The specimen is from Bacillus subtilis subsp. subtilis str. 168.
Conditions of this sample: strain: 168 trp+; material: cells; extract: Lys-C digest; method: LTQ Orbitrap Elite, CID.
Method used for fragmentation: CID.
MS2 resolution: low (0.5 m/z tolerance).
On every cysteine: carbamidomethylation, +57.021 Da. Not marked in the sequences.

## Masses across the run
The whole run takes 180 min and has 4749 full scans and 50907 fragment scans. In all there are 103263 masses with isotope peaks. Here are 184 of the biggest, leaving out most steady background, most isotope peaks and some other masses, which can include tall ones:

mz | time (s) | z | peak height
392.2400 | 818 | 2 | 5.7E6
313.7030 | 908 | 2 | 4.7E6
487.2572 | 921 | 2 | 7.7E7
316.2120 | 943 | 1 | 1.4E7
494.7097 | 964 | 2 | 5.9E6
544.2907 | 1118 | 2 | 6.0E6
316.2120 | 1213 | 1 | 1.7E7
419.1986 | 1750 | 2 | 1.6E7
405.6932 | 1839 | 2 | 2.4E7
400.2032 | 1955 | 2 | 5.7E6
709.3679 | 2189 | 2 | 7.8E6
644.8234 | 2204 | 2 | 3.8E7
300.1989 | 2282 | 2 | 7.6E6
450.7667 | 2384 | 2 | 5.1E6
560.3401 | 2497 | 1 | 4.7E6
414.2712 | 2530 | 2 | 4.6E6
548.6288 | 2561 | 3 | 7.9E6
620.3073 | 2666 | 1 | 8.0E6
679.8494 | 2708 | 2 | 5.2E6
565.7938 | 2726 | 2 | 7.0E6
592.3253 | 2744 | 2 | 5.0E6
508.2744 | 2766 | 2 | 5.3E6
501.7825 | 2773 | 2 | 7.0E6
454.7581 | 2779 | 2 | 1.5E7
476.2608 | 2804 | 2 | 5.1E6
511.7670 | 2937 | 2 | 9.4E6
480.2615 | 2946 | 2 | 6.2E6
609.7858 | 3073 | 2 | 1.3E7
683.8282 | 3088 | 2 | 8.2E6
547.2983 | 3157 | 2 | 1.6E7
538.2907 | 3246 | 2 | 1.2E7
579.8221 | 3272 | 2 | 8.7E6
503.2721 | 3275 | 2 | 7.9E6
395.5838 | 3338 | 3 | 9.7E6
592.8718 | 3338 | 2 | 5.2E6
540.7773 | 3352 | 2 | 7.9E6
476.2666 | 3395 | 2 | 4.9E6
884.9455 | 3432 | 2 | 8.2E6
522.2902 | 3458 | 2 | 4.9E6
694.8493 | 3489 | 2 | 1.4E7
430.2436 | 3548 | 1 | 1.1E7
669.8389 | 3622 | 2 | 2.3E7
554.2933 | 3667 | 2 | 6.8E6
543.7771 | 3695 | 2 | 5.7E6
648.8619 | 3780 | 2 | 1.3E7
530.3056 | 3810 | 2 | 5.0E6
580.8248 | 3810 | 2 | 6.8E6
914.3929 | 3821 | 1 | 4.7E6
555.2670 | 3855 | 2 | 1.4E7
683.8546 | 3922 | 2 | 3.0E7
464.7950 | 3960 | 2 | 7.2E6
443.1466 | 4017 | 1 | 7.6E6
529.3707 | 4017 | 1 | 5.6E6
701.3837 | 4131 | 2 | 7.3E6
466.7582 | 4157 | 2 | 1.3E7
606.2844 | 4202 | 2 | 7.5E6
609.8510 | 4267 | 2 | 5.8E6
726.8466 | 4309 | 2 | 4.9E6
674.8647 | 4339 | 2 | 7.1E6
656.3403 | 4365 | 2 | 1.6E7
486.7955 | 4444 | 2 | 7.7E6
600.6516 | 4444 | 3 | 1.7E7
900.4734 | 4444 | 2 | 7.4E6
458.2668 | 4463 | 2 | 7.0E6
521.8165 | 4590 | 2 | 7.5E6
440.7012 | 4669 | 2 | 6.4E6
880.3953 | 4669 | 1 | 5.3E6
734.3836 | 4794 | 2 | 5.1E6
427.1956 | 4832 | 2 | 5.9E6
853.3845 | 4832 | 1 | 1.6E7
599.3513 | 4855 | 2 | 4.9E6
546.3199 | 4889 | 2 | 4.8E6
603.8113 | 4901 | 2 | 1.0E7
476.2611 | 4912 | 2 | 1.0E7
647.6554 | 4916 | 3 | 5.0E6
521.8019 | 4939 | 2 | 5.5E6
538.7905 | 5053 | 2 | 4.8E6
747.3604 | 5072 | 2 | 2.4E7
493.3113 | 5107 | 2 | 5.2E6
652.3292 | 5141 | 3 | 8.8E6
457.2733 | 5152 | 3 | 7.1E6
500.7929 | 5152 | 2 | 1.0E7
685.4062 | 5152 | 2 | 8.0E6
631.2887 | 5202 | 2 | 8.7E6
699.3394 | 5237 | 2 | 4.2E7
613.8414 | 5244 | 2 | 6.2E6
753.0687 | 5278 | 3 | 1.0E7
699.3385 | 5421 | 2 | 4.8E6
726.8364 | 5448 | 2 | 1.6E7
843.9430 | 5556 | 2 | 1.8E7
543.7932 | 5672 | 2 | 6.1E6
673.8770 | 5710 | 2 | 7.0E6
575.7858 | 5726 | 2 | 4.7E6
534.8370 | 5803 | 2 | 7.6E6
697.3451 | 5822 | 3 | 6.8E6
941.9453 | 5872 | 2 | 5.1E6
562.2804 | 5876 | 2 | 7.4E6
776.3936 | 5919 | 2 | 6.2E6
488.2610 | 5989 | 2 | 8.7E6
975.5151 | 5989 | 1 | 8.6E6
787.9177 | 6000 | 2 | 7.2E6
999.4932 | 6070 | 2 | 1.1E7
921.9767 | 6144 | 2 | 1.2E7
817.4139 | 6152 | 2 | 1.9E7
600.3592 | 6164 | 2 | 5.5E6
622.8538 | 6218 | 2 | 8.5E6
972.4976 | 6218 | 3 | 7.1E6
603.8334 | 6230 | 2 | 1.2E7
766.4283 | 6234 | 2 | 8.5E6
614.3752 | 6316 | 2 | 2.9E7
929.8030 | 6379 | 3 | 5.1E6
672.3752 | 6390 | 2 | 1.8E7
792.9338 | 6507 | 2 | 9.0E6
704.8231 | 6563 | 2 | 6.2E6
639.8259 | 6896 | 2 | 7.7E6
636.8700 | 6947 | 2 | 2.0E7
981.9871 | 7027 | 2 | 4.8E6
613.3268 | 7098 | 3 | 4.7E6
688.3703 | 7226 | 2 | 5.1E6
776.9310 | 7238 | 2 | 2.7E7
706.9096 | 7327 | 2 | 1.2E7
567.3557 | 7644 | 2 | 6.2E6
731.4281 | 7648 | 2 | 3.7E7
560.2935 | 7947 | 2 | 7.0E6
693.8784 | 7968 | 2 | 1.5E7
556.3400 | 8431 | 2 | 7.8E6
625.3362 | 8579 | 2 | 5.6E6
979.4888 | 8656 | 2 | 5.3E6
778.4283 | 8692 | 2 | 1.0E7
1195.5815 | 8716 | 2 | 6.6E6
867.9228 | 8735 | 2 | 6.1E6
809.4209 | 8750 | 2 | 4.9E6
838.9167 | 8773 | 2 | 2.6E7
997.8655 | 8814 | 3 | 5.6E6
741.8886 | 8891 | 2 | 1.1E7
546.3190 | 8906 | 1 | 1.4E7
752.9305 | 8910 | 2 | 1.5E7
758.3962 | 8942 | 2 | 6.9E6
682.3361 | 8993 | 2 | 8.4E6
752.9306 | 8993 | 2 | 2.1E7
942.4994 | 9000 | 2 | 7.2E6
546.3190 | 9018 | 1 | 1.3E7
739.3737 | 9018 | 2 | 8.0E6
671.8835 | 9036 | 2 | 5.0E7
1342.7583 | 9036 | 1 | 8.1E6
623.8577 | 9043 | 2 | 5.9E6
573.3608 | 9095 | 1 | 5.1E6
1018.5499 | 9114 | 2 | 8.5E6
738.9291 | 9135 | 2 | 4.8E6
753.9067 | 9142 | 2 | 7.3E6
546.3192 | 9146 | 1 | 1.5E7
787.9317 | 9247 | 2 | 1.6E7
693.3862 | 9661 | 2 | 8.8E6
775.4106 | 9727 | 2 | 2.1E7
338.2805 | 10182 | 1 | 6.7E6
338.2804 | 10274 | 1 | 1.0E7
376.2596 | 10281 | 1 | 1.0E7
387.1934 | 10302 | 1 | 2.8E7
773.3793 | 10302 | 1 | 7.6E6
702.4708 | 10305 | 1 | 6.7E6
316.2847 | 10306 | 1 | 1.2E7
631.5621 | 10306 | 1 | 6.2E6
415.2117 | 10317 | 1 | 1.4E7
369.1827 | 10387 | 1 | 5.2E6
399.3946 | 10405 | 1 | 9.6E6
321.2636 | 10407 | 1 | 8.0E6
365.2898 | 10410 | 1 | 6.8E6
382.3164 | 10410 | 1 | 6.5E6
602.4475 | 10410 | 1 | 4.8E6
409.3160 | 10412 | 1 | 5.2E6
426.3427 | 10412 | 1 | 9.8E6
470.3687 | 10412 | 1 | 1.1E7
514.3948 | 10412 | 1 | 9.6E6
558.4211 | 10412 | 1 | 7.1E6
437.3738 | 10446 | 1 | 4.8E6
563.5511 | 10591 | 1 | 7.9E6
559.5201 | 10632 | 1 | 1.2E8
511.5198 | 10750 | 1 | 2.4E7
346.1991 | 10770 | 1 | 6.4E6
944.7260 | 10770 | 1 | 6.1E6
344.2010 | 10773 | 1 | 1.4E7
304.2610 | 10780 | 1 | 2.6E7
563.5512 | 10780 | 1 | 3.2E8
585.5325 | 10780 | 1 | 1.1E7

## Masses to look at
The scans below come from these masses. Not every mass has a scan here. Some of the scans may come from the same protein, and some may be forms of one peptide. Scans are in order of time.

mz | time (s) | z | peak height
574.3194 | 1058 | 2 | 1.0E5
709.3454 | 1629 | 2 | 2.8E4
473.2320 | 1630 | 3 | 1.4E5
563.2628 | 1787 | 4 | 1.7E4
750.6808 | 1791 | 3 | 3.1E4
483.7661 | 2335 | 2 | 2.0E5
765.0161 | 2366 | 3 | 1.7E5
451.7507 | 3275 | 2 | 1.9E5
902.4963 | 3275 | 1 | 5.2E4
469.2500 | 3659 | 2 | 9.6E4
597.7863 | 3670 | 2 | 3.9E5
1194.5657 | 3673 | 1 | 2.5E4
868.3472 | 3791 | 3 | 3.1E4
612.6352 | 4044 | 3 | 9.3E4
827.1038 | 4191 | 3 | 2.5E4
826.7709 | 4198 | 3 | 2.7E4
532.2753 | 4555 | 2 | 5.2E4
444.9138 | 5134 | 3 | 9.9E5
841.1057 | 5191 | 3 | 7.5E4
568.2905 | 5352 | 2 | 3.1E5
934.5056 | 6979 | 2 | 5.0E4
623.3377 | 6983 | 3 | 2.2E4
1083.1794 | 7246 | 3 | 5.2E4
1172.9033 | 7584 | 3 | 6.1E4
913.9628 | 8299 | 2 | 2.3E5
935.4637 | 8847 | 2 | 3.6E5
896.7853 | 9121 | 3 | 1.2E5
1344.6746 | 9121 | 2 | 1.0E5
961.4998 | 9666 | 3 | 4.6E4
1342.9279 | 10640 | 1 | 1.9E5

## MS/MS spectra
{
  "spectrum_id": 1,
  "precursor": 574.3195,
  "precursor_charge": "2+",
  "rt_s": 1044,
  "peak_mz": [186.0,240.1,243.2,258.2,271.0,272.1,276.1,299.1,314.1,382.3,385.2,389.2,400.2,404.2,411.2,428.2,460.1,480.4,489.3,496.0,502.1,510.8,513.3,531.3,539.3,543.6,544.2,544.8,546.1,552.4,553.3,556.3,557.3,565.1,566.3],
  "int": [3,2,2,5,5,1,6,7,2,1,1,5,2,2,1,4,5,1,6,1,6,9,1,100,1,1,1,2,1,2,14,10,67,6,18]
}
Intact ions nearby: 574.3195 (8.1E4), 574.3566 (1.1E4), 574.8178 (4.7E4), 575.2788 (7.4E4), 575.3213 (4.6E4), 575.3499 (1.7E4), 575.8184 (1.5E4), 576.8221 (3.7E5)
Leading candidate: (carb)-TISVDKGKEK (confidence 40%)
Assignments: y2 at 276.1, a5 at 531.3, precursor-NH3++ at 566.3

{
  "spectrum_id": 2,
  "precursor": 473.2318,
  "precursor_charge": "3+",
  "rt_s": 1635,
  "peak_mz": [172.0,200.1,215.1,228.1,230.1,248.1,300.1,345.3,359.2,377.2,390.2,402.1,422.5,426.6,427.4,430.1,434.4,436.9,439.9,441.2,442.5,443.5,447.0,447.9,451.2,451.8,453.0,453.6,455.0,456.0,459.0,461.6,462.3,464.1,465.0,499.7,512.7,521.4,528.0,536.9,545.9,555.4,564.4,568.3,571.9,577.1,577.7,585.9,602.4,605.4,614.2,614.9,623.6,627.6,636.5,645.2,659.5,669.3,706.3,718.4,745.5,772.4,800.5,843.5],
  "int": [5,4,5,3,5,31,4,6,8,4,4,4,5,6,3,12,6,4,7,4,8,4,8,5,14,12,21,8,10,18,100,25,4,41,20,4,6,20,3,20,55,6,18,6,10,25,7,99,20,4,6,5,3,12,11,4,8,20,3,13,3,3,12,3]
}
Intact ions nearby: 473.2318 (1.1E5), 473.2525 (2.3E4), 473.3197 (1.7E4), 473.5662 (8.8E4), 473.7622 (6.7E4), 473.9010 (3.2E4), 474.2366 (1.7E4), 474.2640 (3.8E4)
Leading candidate: (carb)-GNLHTGRFDETK (confidence 85%)
Assignments: b2 at 215.1, y2 at 248.1, a3 at 300.1, y3-H2O at 359.2, y3 at 377.2, b8++ at 464.1, b9++ at 521.4, y9-H2O++ at 536.9, y9++ at 545.9, b10++ at 585.9, y10++ at 602.4, b11-H2O++ at 627.6, b11++ at 636.5, y11++ at 659.5

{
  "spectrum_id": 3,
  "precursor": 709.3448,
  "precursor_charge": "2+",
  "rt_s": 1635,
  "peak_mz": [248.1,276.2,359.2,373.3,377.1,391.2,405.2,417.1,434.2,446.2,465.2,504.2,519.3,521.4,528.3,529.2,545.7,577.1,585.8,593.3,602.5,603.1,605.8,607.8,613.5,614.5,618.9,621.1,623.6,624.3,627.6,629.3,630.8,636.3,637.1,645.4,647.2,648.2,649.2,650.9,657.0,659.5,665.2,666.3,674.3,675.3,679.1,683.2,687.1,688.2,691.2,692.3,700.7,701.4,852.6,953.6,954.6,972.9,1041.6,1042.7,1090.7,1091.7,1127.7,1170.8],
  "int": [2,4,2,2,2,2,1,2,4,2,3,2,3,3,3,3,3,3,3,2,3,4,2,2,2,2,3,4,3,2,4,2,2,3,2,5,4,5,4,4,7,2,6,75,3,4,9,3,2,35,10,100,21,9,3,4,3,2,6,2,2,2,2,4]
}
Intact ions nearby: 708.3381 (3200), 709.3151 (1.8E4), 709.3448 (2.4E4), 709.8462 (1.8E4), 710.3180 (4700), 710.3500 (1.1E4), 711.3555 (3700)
Leading candidate: (carb)-GNLHTGRFDETK (confidence 85%)
Assignments: y2 at 248.1, b4 at 465.2, y10++ at 602.5, precursor-H2O++ at 700.7, y7 at 852.6, y8 at 953.6, y8 isotope at 954.6, b9 at 1041.6, b9 isotope at 1042.7, b10 at 1170.8

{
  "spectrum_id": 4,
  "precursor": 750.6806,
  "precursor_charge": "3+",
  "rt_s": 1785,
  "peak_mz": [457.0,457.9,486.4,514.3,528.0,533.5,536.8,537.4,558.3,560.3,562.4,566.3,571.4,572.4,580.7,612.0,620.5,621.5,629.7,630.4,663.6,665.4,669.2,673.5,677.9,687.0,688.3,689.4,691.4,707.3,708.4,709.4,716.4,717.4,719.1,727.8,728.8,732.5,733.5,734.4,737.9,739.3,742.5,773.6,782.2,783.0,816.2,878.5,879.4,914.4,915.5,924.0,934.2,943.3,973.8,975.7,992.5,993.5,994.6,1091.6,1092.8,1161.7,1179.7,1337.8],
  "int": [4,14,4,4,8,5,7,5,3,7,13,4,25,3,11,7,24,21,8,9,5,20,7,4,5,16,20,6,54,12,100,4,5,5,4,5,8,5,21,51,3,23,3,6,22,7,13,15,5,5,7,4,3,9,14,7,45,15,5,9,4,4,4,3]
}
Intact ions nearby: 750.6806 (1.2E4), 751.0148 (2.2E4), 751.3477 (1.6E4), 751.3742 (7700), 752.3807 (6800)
Leading candidate: DLHGHQPEGTSVNEESEVSAK (confidence 99%)
Assignments: b8++ at 457.9, b10-H2O++ at 528.0, b10++ at 536.8, b5 at 560.3, b11-H2O++ at 571.4, b11++ or y11-H2O++ at 580.7, y6 at 620.5, b13++ at 687.0, b6 at 688.3, b6 isotope at 689.4, y14++ at 733.5, y15++ at 782.2, b15++ at 816.2, y8 at 878.5, y8 isotope at 879.4, b17++ at 924.0, y18++ at 943.3, b18++ at 973.8, y9 at 992.5, y9 isotope at 993.5, y10 at 1091.6, y10 isotope at 1092.8

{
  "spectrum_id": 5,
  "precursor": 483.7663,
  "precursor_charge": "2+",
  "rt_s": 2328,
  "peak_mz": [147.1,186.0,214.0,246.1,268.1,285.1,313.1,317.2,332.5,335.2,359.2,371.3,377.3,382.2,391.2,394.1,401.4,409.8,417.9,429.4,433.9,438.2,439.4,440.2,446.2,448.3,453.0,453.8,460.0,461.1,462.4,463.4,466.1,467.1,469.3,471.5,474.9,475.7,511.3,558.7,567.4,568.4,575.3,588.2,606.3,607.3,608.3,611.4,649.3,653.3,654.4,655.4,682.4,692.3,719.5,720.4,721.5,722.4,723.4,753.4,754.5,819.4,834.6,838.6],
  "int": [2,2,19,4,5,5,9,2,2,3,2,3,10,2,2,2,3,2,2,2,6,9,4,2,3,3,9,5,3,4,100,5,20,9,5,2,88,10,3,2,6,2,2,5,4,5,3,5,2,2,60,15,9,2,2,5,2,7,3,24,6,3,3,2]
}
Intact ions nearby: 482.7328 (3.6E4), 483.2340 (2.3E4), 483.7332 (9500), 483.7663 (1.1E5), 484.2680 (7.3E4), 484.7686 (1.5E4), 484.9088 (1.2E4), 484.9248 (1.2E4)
Leading candidate: (carb)-GLVSEYKK (confidence 85%)
Assignments: y1 at 147.1, a2 at 186.0, b2 at 214.0, a3 at 285.1, b3 at 313.1, y6++ at 377.3, b4-H2O at 382.2, y3 at 438.2, precursor-H2O++ at 474.9, b5-H2O at 511.3, y5 at 654.4, y5 isotope at 655.4, b6 at 692.3, y6 at 753.4, y6 isotope at 754.5

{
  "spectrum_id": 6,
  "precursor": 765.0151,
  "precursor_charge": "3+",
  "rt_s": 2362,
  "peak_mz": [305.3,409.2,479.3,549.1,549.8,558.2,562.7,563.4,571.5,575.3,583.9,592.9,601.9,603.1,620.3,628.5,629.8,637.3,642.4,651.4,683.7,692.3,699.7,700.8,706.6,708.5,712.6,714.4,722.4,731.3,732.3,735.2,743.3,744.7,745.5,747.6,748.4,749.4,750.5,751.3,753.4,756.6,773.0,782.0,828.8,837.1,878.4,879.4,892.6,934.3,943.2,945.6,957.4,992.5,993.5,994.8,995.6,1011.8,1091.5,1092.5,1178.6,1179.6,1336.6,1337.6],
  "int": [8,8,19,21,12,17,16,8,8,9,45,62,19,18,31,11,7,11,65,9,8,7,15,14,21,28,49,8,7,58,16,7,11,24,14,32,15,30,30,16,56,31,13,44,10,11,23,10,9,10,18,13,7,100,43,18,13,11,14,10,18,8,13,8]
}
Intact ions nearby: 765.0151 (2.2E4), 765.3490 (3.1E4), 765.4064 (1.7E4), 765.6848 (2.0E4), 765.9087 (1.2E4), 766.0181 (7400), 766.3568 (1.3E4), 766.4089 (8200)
Relative to scan 4, this peptide measures about 43.00 Da heavier. Shared peaks include scan 4's y6, y8, y9, y10, y15++ and y18++. Shifted by that mass, divided by the ion's charge: scan 4's b6 to 731.3, b8++ to 479.3, b10++ to 558.2, b13++ to 708.5, b17++ to 945.6.
Leading candidate: (carb)-DLHGHQPEGTSVNEESEVSAK (confidence 80%)
Assignments: y3 at 305.3, b3 at 409.2, b8++ at 479.3, b10++ at 558.2, b11-H2O++ at 592.9, b11++ at 601.9, y6 at 620.3, b12-H2O++ at 642.4, b12++ at 651.4, b13++ at 708.5, y20+++ at 712.6, b6-NH3 at 714.4, b6 at 731.3, y7 at 749.4, b14++ or y15-H2O++ at 773.0, y15++ at 782.0, y8 at 878.4, y8 isotope at 879.4, y18++ at 943.2, b17++ at 945.6, b8 at 957.4, y9 at 992.5, y9 isotope at 993.5, y19++ at 1011.8, y10 at 1091.5, y10 isotope at 1092.5, y11 at 1178.6, y11 isotope at 1179.6, y13 at 1336.6, y13 isotope at 1337.6

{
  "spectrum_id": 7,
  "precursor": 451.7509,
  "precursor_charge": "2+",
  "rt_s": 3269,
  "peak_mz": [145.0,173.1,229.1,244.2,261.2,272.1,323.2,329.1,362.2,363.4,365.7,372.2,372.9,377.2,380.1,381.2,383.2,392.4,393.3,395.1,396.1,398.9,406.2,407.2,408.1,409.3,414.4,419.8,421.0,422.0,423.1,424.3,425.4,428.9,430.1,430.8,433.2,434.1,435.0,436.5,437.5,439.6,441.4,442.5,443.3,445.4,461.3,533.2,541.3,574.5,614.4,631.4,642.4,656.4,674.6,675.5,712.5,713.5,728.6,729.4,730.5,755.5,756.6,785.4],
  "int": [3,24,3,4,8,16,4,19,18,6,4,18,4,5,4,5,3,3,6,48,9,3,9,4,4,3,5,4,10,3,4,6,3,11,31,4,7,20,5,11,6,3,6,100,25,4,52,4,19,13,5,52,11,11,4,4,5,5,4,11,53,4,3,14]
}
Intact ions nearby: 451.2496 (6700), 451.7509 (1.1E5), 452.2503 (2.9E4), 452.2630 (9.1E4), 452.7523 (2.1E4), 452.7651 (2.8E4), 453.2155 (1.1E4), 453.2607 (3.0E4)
Leading candidate: (carb)-EVGIVTNK (confidence 90%)
Assignments: a1 at 145.0, b1 at 173.1, y2 at 261.2, b2 at 272.1, b3 at 329.1, y3 at 362.2, b4-H2O at 424.3, precursor-H2O++ at 442.5, y4 at 461.3, b5 at 541.3, y5 at 574.5, y6 at 631.4, b6 at 642.4, y7-H2O at 712.5, y7 at 730.5

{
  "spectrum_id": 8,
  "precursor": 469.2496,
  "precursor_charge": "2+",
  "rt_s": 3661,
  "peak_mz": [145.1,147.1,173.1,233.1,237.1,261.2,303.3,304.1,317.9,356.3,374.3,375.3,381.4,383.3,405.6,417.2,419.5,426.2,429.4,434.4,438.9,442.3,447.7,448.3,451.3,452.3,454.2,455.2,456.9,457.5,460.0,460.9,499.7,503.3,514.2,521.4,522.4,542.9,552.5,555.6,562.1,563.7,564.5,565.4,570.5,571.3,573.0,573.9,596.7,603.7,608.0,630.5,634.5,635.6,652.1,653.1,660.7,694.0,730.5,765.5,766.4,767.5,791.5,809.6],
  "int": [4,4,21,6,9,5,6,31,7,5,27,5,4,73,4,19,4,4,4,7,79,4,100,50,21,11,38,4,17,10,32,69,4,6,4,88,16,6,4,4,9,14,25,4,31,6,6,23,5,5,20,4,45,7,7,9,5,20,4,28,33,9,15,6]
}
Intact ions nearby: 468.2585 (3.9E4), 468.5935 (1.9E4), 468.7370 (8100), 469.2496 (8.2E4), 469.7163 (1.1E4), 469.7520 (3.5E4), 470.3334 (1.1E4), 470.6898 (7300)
Leading candidate: (carb)-EMLFARK (confidence 90%)
Assignments: a1 at 145.1, y1 at 147.1, b1 at 173.1, y4++ at 261.2, y2 at 303.3, b2 at 304.1, y3-H2O at 356.3, y3 at 374.3, y3 isotope at 375.3, y6++ at 383.3, b3 at 417.2, precursor-H2O++ at 460.0, y4-H2O at 503.3, y4 at 521.4, y4 isotope at 522.4, y5 at 634.5, y5 isotope at 635.6, y6 at 765.5, b6 at 791.5

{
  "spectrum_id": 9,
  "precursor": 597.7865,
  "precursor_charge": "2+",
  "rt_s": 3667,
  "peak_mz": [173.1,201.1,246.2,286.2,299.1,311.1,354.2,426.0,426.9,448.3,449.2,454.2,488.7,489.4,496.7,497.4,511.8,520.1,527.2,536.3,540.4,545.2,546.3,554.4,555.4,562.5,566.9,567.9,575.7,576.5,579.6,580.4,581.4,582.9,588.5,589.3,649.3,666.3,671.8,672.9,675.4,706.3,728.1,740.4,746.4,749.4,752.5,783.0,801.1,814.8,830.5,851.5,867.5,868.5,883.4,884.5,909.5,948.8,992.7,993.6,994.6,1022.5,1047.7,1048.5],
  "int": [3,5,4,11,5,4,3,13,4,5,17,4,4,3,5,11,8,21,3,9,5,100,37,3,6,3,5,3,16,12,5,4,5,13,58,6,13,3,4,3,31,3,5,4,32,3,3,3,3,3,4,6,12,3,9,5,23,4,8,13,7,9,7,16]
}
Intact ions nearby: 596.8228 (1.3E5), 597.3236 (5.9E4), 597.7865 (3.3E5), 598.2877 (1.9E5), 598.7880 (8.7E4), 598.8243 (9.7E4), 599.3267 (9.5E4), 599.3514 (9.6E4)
Leading candidate: (carb)-EIYAEGDQVK (confidence 90%)
Assignments: b1 at 173.1, y2 at 246.2, b2 at 286.2, b3 at 449.2, y9++ at 511.8, b4 at 520.1, y5 at 546.3, precursor-H2O++ at 588.5, b5 at 649.3, y6 at 675.4, b6 at 706.3, y7 at 746.4, y8 at 909.5, y9 at 1022.5, b9 at 1048.5

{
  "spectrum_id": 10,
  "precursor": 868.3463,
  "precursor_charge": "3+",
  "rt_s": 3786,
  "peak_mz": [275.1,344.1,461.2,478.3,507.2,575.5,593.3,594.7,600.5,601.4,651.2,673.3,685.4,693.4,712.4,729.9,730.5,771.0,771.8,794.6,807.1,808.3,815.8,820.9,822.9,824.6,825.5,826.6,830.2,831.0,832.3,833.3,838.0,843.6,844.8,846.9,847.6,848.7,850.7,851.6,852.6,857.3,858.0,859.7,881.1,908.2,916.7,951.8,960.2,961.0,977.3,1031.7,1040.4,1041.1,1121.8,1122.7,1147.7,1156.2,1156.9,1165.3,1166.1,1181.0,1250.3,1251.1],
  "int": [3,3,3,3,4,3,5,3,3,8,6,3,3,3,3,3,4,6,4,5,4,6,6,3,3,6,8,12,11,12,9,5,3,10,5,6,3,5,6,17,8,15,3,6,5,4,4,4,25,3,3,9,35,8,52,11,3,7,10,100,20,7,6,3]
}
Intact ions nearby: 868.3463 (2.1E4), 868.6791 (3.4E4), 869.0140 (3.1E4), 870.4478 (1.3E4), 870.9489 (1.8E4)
Leading candidate: NCSYCSEDENCNNLLEGYHPK (confidence 99%)
Assignments: b2 at 275.1, b3-H2O at 344.1, b4-H2O at 507.2, y5 at 601.4, y6-H2O at 712.4, y12++ at 729.9, y13++ at 794.6, y7-H2O at 825.5, y7-NH3 at 826.6, y7 or y14-NH3++ at 843.6, y14++ at 851.6, y16++ at 960.2, y17++ at 1040.4, y18++ at 1121.8, y19++ at 1165.3

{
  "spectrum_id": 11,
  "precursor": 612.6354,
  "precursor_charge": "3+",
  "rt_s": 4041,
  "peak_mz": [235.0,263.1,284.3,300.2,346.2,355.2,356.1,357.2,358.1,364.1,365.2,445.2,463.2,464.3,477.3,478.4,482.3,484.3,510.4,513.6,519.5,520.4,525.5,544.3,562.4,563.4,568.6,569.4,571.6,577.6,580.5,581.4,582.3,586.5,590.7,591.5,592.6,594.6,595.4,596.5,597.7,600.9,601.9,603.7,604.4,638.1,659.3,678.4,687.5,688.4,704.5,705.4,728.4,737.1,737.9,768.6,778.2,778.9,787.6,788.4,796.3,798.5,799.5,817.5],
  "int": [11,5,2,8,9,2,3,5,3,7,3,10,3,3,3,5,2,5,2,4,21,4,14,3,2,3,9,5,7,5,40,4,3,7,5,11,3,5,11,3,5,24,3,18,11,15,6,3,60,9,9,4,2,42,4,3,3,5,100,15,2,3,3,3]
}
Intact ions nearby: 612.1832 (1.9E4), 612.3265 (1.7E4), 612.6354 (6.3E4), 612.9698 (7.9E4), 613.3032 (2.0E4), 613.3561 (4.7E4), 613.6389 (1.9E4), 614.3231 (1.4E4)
Leading candidate: DFTVVDQRDYIAEHK (confidence 99%)
Assignments: a2 at 235.0, b2 at 263.1, y2 at 284.3, b3-H2O at 346.2, b3 at 364.1, b4-H2O at 445.2, b4 at 463.2, y4 at 484.3, y13+++ at 525.5, b5 at 562.4, y9++ at 580.5, y10++ at 638.1, y11++ at 687.5, y12++ at 737.1, y13++ at 787.6

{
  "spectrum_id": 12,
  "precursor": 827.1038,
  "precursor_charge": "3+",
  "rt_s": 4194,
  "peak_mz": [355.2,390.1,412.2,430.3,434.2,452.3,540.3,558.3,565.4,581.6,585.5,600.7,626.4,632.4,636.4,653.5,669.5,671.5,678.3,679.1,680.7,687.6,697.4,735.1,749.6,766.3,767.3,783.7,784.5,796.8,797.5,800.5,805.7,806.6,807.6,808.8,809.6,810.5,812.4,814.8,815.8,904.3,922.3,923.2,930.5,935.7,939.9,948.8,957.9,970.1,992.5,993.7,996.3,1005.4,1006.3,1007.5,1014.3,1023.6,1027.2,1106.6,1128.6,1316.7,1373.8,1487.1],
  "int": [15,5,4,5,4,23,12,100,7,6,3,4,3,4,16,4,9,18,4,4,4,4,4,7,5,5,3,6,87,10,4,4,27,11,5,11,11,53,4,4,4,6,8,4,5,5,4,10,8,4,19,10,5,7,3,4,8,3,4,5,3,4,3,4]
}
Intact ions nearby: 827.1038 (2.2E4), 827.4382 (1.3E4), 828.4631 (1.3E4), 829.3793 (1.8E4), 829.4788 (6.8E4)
Leading candidate: EAILNRESQSSTGIGEGIAIPHAK via the M+1 peak (confidence 99%)
Assignments: y3 at 355.2, y4 at 452.3, y5 at 565.4, y13++ at 632.4, y6 at 636.4, a6 at 669.5, b13++ at 687.6, b6 at 697.4, y7 at 749.6, b18++ at 922.3, y9 at 935.7, b19-H2O++ or b19-NH3++ at 948.8, b19++ at 957.9, y10 at 992.5, y10 isotope at 993.7, b20++ at 1014.3, b10 at 1128.6, b12 at 1316.7

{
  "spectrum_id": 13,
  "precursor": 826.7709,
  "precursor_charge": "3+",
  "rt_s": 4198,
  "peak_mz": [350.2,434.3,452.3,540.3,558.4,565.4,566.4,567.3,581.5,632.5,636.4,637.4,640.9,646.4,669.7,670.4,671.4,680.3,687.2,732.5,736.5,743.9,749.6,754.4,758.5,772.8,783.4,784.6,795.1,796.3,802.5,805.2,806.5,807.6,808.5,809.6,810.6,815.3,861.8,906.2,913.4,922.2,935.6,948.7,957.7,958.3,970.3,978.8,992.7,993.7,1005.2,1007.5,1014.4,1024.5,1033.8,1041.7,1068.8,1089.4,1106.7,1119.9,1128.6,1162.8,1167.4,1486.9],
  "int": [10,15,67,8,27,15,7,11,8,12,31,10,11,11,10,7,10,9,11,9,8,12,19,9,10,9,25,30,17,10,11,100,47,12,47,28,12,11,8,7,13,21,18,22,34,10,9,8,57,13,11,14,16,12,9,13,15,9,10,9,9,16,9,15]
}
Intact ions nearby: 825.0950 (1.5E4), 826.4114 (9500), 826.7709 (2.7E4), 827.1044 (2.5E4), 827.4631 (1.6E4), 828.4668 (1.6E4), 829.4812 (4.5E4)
Leading candidate: EAILNRESQSSTGIGEGIAIPHAK (confidence 99%)
Assignments: y4-H2O at 434.3, y4 at 452.3, y5 at 565.4, y13++ at 632.5, y6 at 636.4, y6 isotope at 637.4, y7-NH3 at 732.5, b14++ at 743.9, y7 at 749.6, b15++ at 772.8, y16++ at 783.4, y8 at 806.5, y8 isotope at 807.6, b7-H2O at 808.5, b7-H2O isotope at 809.6, b8 or b18-H2O++ at 913.4, b18++ at 922.2, y9 at 935.6, b19-H2O++ at 948.7, b19++ at 957.7, y10 at 992.7, y10 isotope at 993.7, b20-H2O++ at 1005.2, b20++ at 1014.4, b9 at 1041.7, b10 at 1128.6, y12 at 1162.8, b14 at 1486.9

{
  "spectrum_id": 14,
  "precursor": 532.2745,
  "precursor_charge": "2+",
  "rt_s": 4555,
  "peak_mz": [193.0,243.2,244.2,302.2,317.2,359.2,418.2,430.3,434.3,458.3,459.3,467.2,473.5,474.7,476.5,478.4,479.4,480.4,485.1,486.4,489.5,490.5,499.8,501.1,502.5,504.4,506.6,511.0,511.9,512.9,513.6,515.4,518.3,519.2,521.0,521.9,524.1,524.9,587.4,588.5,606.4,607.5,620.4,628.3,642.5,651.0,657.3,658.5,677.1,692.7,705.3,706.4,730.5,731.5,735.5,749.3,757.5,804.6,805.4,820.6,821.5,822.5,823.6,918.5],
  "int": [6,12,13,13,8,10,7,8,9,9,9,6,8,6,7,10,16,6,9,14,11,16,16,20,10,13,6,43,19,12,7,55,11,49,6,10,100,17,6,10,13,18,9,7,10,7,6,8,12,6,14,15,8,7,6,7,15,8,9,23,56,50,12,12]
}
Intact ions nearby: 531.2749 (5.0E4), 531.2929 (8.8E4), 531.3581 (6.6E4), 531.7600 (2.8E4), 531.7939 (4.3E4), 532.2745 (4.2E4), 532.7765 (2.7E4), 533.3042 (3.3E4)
Leading candidate: DQDVQAFLK (confidence 99%)
Assignments: y2-NH3 at 243.2, b2 at 244.2, b3 at 359.2, b4 at 458.3, y4 at 478.4, y5 at 606.4, b6 at 657.3, y6 at 705.3, b7 at 804.6, y7 at 820.6

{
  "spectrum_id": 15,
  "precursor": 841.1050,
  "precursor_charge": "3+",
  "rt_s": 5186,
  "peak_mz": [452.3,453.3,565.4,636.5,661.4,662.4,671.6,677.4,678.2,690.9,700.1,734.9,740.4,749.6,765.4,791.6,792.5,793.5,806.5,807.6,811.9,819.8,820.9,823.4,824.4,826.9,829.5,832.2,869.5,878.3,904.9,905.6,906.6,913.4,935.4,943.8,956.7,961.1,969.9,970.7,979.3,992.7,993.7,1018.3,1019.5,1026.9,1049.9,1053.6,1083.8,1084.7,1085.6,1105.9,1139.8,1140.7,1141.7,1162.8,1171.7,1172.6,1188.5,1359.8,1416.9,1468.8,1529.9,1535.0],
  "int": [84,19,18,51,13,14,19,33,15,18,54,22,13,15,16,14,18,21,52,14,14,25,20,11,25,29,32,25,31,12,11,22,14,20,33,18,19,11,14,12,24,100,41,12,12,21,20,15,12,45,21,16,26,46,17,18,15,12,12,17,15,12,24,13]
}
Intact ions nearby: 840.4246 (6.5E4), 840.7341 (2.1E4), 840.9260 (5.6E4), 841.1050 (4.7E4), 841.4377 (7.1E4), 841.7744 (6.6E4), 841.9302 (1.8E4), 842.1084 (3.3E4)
Against scan 13, this peptide measures about 43.00 Da heavier. The peaks in common include scan 13's y4, y5, y6, y7, y8, y9, y10 and y12. Shifted by that mass, divided by the ion's charge: that scan's b10 to 1171.7, b14 to 1529.9, b14++ to 765.4, b18++ to 943.8, b19++ to 979.3.
Leading candidate: (carb)-EAILNRESQSSTGIGEGIAIPHAK (confidence 85%)
Assignments: y4 at 452.3, y4 isotope at 453.3, y5 at 565.4, y6 at 636.5, b12-H2O++ at 671.6, b13-H2O++ at 700.1, b6 at 740.4, y7 at 749.6, b14++ at 765.4, y8 at 806.5, y8 isotope at 807.6, y17++ at 826.9, b7 at 869.5, y9 at 935.4, b18++ at 943.8, y19++ or b19-H2O++ at 969.9, b19++ at 979.3, y10 at 992.7, y10 isotope at 993.7, y22++ at 1139.8, y12 at 1162.8, b10 at 1171.7, b10 isotope at 1172.6, b12 at 1359.8, b13 at 1416.9, b14 at 1529.9

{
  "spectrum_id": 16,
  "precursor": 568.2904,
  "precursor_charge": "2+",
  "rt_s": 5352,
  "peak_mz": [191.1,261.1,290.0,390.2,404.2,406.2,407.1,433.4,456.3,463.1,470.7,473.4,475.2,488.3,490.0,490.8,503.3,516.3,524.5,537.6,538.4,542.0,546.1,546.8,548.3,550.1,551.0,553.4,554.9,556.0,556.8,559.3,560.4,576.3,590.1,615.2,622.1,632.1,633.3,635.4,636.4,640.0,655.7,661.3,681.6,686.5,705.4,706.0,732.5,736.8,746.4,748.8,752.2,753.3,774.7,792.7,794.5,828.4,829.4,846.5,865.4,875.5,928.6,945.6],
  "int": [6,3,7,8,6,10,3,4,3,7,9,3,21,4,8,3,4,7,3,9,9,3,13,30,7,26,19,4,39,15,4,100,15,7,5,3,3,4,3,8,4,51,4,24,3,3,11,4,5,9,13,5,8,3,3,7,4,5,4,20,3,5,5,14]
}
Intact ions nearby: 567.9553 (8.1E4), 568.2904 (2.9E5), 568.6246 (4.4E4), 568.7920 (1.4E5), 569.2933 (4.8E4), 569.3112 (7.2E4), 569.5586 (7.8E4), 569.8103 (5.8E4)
Leading candidate: (carb)-FVNATGLENK (confidence 90%)
Assignments: b1 at 191.1, y2 at 261.1, y3 at 390.2, b3 at 404.2, b4 at 475.2, y4 at 503.3, a5 at 548.3, precursor-H2O++ at 559.3, y5 at 560.4, b5 at 576.3, b6-H2O at 615.2, b6 at 633.3, y6 at 661.3, y7 at 732.5, b7 at 746.4, y8-H2O at 828.4, y8 at 846.5, b8 at 875.5, y9-NH3 at 928.6, y9 at 945.6

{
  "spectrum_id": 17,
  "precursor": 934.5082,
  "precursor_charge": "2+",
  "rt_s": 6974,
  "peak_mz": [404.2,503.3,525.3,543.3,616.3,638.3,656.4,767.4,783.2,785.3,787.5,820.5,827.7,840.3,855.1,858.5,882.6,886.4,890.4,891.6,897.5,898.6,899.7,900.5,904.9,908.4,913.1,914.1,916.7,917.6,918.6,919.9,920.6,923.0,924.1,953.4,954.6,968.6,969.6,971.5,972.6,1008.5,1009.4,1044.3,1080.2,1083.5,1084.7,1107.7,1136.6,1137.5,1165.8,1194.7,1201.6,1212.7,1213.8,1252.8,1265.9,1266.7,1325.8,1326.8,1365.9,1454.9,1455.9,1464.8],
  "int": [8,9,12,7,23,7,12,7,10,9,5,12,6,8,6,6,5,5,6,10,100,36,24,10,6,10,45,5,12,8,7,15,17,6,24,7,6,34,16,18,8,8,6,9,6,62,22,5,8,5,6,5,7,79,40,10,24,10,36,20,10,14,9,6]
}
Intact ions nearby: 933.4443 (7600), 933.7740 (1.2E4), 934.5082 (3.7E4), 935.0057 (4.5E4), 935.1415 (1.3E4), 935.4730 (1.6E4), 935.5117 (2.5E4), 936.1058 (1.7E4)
Leading candidate: LTAQEIEDAPAIIVAADK (confidence 99%)
Assignments: y4 at 404.2, y5 at 503.3, b5-H2O at 525.3, b5 at 543.3, y6 at 616.3, b6-H2O at 638.3, b6 at 656.4, b7-H2O at 767.4, b7 at 785.3, y9 at 897.5, y9 isotope at 898.6, b8 at 900.5, b9-H2O at 953.4, y10 at 968.6, y10 isotope at 969.6, b9 at 971.5, b9 isotope at 972.6, y11 at 1083.5, y11 isotope at 1084.7, y12-H2O at 1194.7, y12 at 1212.7, y12 isotope at 1213.8, b12 at 1252.8, y13 at 1325.8, y13 isotope at 1326.8, b13 at 1365.9, y14 at 1454.9, y14 isotope at 1455.9, b14 at 1464.8

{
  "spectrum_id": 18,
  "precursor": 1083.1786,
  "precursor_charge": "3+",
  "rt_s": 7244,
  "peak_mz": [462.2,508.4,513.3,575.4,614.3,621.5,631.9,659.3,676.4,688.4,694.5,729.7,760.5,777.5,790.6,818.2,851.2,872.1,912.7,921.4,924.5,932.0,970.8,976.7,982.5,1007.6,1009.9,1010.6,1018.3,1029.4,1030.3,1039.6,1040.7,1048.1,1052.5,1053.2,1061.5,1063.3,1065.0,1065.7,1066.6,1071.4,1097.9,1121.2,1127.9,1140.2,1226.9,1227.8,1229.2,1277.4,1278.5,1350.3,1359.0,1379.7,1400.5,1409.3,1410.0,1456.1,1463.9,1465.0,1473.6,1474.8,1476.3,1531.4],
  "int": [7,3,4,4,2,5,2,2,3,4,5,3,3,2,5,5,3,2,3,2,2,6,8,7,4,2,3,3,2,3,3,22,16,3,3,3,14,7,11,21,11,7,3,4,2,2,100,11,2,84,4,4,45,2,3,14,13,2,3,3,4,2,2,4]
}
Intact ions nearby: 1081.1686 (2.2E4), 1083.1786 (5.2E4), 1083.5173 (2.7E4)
Leading candidate: WDQTYTPDDYVYEISQDNSLSNVPLRK via the M+1 peak (confidence 35%); alternatively WDQTYTPDDYVYEISQ(deam)DNSLSNVPLRK (confidence 20%); alternatively WDQTYTPDDYVYEISQDNSLSN(deam)VPLRK (confidence 15%); alternatively WDQTYTPDDYVYEISQDN(deam)SLSNVPLRK (confidence 15%)
Assignments for the leading candidate: y4 at 513.3, b5 at 694.5, y16++ at 932.0, y18++ at 1063.3, y21++ at 1226.9, y22++ at 1277.4, y23++ at 1359.0, y24++ at 1409.3

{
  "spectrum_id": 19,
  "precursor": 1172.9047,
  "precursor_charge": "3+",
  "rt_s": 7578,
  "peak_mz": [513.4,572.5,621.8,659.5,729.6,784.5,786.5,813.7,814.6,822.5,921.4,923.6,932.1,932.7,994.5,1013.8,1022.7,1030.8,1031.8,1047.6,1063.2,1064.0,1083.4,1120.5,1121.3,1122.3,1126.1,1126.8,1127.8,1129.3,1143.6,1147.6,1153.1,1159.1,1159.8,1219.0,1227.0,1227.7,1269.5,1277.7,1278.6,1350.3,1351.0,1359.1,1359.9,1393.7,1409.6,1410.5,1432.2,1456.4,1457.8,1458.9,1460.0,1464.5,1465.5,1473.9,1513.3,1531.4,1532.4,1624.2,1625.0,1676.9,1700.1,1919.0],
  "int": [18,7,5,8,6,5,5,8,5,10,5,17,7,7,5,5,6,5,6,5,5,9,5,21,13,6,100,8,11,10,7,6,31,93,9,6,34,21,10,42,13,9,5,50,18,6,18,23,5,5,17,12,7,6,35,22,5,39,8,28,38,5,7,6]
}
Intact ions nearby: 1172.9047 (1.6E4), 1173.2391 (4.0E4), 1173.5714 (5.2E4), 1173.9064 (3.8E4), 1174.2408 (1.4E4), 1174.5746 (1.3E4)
Leading candidate: (carb)-VKWDQTYTPDDYVYEISQDNSLSNVPLRK (confidence 85%)
Assignments: y4 at 513.4, b4 at 572.5, y13++ at 729.6, b6-NH3 at 784.5, y7 at 813.7, y7 isotope at 814.6, y16++ at 932.1, y9 at 1013.8, b16++ at 1030.8, b8-H2O at 1047.6, y18++ at 1063.2, y19++ at 1120.5, y10 at 1127.8, b18-H2O++ at 1129.3, y21++ at 1227.0, b10 at 1277.7, b10 isotope at 1278.6, y23++ at 1359.1, y24++ at 1409.6, y13 at 1457.8, y13 isotope at 1458.9, y27++ at 1624.2, b28-H2O++ at 1676.9, y15 at 1700.1

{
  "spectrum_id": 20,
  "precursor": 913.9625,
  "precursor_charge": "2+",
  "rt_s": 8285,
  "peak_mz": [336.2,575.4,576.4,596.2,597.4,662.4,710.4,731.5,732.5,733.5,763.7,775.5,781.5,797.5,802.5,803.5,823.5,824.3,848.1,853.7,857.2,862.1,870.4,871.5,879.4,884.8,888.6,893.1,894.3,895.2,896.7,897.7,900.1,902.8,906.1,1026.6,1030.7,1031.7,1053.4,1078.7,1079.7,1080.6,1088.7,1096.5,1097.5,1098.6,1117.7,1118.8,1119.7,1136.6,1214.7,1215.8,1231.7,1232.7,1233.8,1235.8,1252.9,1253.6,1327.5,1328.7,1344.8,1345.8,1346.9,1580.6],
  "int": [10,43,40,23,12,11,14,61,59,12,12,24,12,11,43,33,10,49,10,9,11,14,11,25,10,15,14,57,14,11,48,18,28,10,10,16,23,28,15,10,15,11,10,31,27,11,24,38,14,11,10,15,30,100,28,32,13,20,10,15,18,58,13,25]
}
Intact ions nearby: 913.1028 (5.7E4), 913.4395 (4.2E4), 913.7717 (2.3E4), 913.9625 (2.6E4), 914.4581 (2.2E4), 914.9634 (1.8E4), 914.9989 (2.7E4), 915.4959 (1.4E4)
Leading candidate: DYGFLNSDLAGVDLVTK (confidence 99%)
Assignments: b3 at 336.2, y5 at 575.4, b5 at 596.2, b6 at 710.4, y7 at 731.5, b7 at 797.5, y8 at 802.5, y10 at 1030.7, b10 at 1096.5, b10 isotope at 1097.5, y11 at 1117.7, b11-NH3 at 1136.6, y12-NH3 at 1214.7, y12 at 1231.7, y13 at 1344.8

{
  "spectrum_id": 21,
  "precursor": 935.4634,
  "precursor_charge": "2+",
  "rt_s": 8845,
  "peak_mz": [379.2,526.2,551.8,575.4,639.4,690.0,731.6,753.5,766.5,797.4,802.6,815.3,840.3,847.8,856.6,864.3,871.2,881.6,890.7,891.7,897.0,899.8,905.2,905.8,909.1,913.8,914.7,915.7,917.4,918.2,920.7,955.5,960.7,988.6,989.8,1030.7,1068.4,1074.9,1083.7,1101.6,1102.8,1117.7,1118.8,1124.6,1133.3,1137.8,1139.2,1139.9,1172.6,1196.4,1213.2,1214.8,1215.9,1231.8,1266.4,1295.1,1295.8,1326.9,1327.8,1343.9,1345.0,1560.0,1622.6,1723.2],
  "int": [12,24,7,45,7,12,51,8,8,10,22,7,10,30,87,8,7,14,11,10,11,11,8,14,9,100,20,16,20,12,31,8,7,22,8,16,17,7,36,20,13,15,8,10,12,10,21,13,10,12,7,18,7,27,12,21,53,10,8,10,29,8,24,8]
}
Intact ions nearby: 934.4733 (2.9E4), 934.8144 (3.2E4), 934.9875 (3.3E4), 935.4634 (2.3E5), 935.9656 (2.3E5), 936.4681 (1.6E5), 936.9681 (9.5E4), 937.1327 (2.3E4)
Relative to scan 20, the neutral mass is about 43.00 Da heavier. Recurring here: that scan's y5, y7, y8, y10, y11, y12 and y13. Shifted by that mass: that scan's b3 to 379.2, b5 to 639.4, b6 to 753.5, b7 to 840.3.
Leading candidate: (carb)-DYGFLNSDLAGVDLVTK (confidence 90%)
Assignments: b3 at 379.2, b4 at 526.2, y5 at 575.4, b5 at 639.4, y7 at 731.6, b6 at 753.5, y8 at 802.6, b7 at 840.3, y16-H2O++ at 847.8, y16++ at 856.6, b8 at 955.5, y10 at 1030.7, b9 at 1068.4, y11 at 1117.7, y11 isotope at 1118.8, b11 at 1196.4, y12-NH3 at 1214.8, y12-NH3 isotope at 1215.9, y12 at 1231.8, b12 at 1295.8, y13-H2O at 1326.9, y13 at 1345.0, b15 at 1622.6

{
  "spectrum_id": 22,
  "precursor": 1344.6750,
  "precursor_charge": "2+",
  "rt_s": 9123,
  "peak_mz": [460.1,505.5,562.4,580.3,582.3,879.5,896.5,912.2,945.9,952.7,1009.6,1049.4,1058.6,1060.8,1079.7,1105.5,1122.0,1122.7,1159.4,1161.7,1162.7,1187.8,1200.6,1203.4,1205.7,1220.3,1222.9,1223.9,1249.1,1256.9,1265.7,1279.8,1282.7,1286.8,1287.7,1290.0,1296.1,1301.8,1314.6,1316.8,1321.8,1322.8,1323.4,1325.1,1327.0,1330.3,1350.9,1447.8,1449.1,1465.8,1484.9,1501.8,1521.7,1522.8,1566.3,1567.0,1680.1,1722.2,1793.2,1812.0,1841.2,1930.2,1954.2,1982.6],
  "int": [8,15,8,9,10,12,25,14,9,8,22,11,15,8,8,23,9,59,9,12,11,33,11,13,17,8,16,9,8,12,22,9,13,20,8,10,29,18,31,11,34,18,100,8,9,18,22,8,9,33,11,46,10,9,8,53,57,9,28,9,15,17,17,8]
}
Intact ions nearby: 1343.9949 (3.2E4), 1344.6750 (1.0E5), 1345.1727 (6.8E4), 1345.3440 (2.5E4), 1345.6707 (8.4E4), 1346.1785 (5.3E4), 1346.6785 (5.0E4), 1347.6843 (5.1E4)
Leading candidate: (carb)-DMAVLADHLITDYPEILETSSIAK (confidence 85%)
Assignments: b4 at 460.1, y5 at 505.5, b8 at 896.5, b9 at 1009.6, y19++ at 1058.6, b10 at 1122.7, y11 at 1187.8, y22++ at 1200.6, b11-H2O at 1205.7, y23++ at 1265.7, y12 at 1350.9, y13-H2O at 1447.8, y13 at 1465.8, b13 at 1501.8, y14 at 1567.0, y15 at 1680.1, y16 at 1793.2, b16 at 1841.2, y17 at 1930.2, b17 at 1954.2

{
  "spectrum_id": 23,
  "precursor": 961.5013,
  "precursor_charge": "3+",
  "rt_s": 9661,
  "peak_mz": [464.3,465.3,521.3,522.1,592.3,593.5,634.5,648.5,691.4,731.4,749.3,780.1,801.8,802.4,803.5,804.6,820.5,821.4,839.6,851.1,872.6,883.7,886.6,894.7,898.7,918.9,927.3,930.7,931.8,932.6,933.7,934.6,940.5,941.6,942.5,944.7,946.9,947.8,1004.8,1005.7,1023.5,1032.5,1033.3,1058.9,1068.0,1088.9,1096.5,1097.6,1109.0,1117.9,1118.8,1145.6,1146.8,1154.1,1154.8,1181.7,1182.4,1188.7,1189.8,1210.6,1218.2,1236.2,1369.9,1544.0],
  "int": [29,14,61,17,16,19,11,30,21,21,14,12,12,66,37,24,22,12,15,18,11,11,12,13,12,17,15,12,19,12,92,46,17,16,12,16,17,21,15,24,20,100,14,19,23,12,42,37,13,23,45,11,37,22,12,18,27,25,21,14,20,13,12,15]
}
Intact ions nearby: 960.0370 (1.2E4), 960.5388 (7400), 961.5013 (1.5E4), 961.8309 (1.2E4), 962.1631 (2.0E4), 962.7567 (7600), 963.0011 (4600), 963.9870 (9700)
Leading candidate: (carb)-ELYQATAIYSANAAAIAIAEIVAGSETK (confidence 90%)
Assignments: y4 at 464.3, y5 at 521.3, y5 isotope at 522.1, y6 at 592.3, b5 at 648.5, y7 at 691.4, b6-H2O at 731.4, b6 or y16-H2O++ at 749.3, b7-H2O at 802.4, b7-H2O isotope at 803.5, b7 at 820.5, b7 isotope at 821.4, b17++ at 883.7, y9 or b8 at 933.7, b18++ at 940.5, y10 at 1004.8, y21++ at 1032.5, y22++ at 1068.0, b9 or b21++ at 1096.5, y11 at 1117.9, y24++ at 1154.1, b23++ at 1181.7, y12 at 1188.7, y12 isotope at 1189.8, b24++ at 1210.6

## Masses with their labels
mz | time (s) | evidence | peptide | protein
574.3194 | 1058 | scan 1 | (carb)-TISVDKGKEK (only a guess) | dacA, if the peptide is right
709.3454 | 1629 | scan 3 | (carb)-GNLHTGRFDETK | dacA
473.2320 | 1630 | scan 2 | (carb)-GNLHTGRFDETK | dacA
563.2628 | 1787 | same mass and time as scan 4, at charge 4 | DLHGHQPEGTSVNEESEVSAK | dacA
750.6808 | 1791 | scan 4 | DLHGHQPEGTSVNEESEVSAK | dacA
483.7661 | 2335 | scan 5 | (carb)-GLVSEYKK | dacA
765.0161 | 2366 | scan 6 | (carb)-DLHGHQPEGTSVNEESEVSAK (uncertain) | dacA, if the peptide is right
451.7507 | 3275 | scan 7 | (carb)-EVGIVTNK | dacA
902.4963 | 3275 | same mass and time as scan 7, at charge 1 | (carb)-EVGIVTNK | dacA
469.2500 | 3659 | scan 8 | (carb)-EMLFARK | yjbM
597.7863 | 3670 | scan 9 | (carb)-EIYAEGDQVK | dacA
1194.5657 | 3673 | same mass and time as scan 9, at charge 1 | (carb)-EIYAEGDQVK | dacA
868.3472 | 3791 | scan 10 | NCSYCSEDENCNNLLEGYHPK | dnaI
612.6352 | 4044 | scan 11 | DFTVVDQRDYIAEHK | yjbM
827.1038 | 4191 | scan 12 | EAILNRESQSSTGIGEGIAIPHAK via the M+1 peak | fruA
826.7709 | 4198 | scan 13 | EAILNRESQSSTGIGEGIAIPHAK | fruA
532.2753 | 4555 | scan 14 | DQDVQAFLK | dnaI
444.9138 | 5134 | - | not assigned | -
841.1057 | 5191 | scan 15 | (carb)-EAILNRESQSSTGIGEGIAIPHAK | fruA
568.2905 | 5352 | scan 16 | (carb)-FVNATGLENK | dacA
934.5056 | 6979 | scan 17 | LTAQEIEDAPAIIVAADK | fruA
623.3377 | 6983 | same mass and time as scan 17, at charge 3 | LTAQEIEDAPAIIVAADK | fruA
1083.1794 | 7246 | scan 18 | WDQTYTPDDYVYEISQDNSLSNVPLRK via the M+1 peak (modification uncertain) | dacA
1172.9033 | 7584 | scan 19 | (carb)-VKWDQTYTPDDYVYEISQDNSLSNVPLRK | dacA
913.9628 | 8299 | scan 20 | DYGFLNSDLAGVDLVTK | dacA
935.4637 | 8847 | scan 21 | (carb)-DYGFLNSDLAGVDLVTK | dacA
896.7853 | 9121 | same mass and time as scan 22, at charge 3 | (carb)-DMAVLADHLITDYPEILETSSIAK | dacA
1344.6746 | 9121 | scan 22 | (carb)-DMAVLADHLITDYPEILETSSIAK | dacA
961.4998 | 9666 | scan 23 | (carb)-ELYQATAIYSANAAAIAIAEIVAGSETK | dacA
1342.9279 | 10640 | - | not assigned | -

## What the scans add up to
- Scans 2, 3, 4, 5, 7, 9, 16, 18, 19, 20, 21, 22 and 23: 11 peptides of D-alanyl-D-alanine carboxypeptidase DacA (dacA, P08750). These scans cover residues 86-114, 122-149, 168-222, 244-251, 289-300, 314-323, 337-344 and 392-408 of its 443 residues. Scans 1 and 6 may belong here too.
- Scans 8 and 11: 2 peptides of GTP pyrophosphokinase YjbM (yjbM, O31611). These scans cover residues 91-112 of its 211 residues.
- Scans 10 and 14: 2 peptides of Replicative helicase loader DnaI (dnaI, P06567). These scans cover residues 31-39 and 66-86 of its 311 residues.
- Scans 12, 13, 15 and 17: 2 peptides of PTS system fructose-specific EIIABC component (fruA, P71012). These scans cover residues 46-69 and 217-234 of its 635 residues.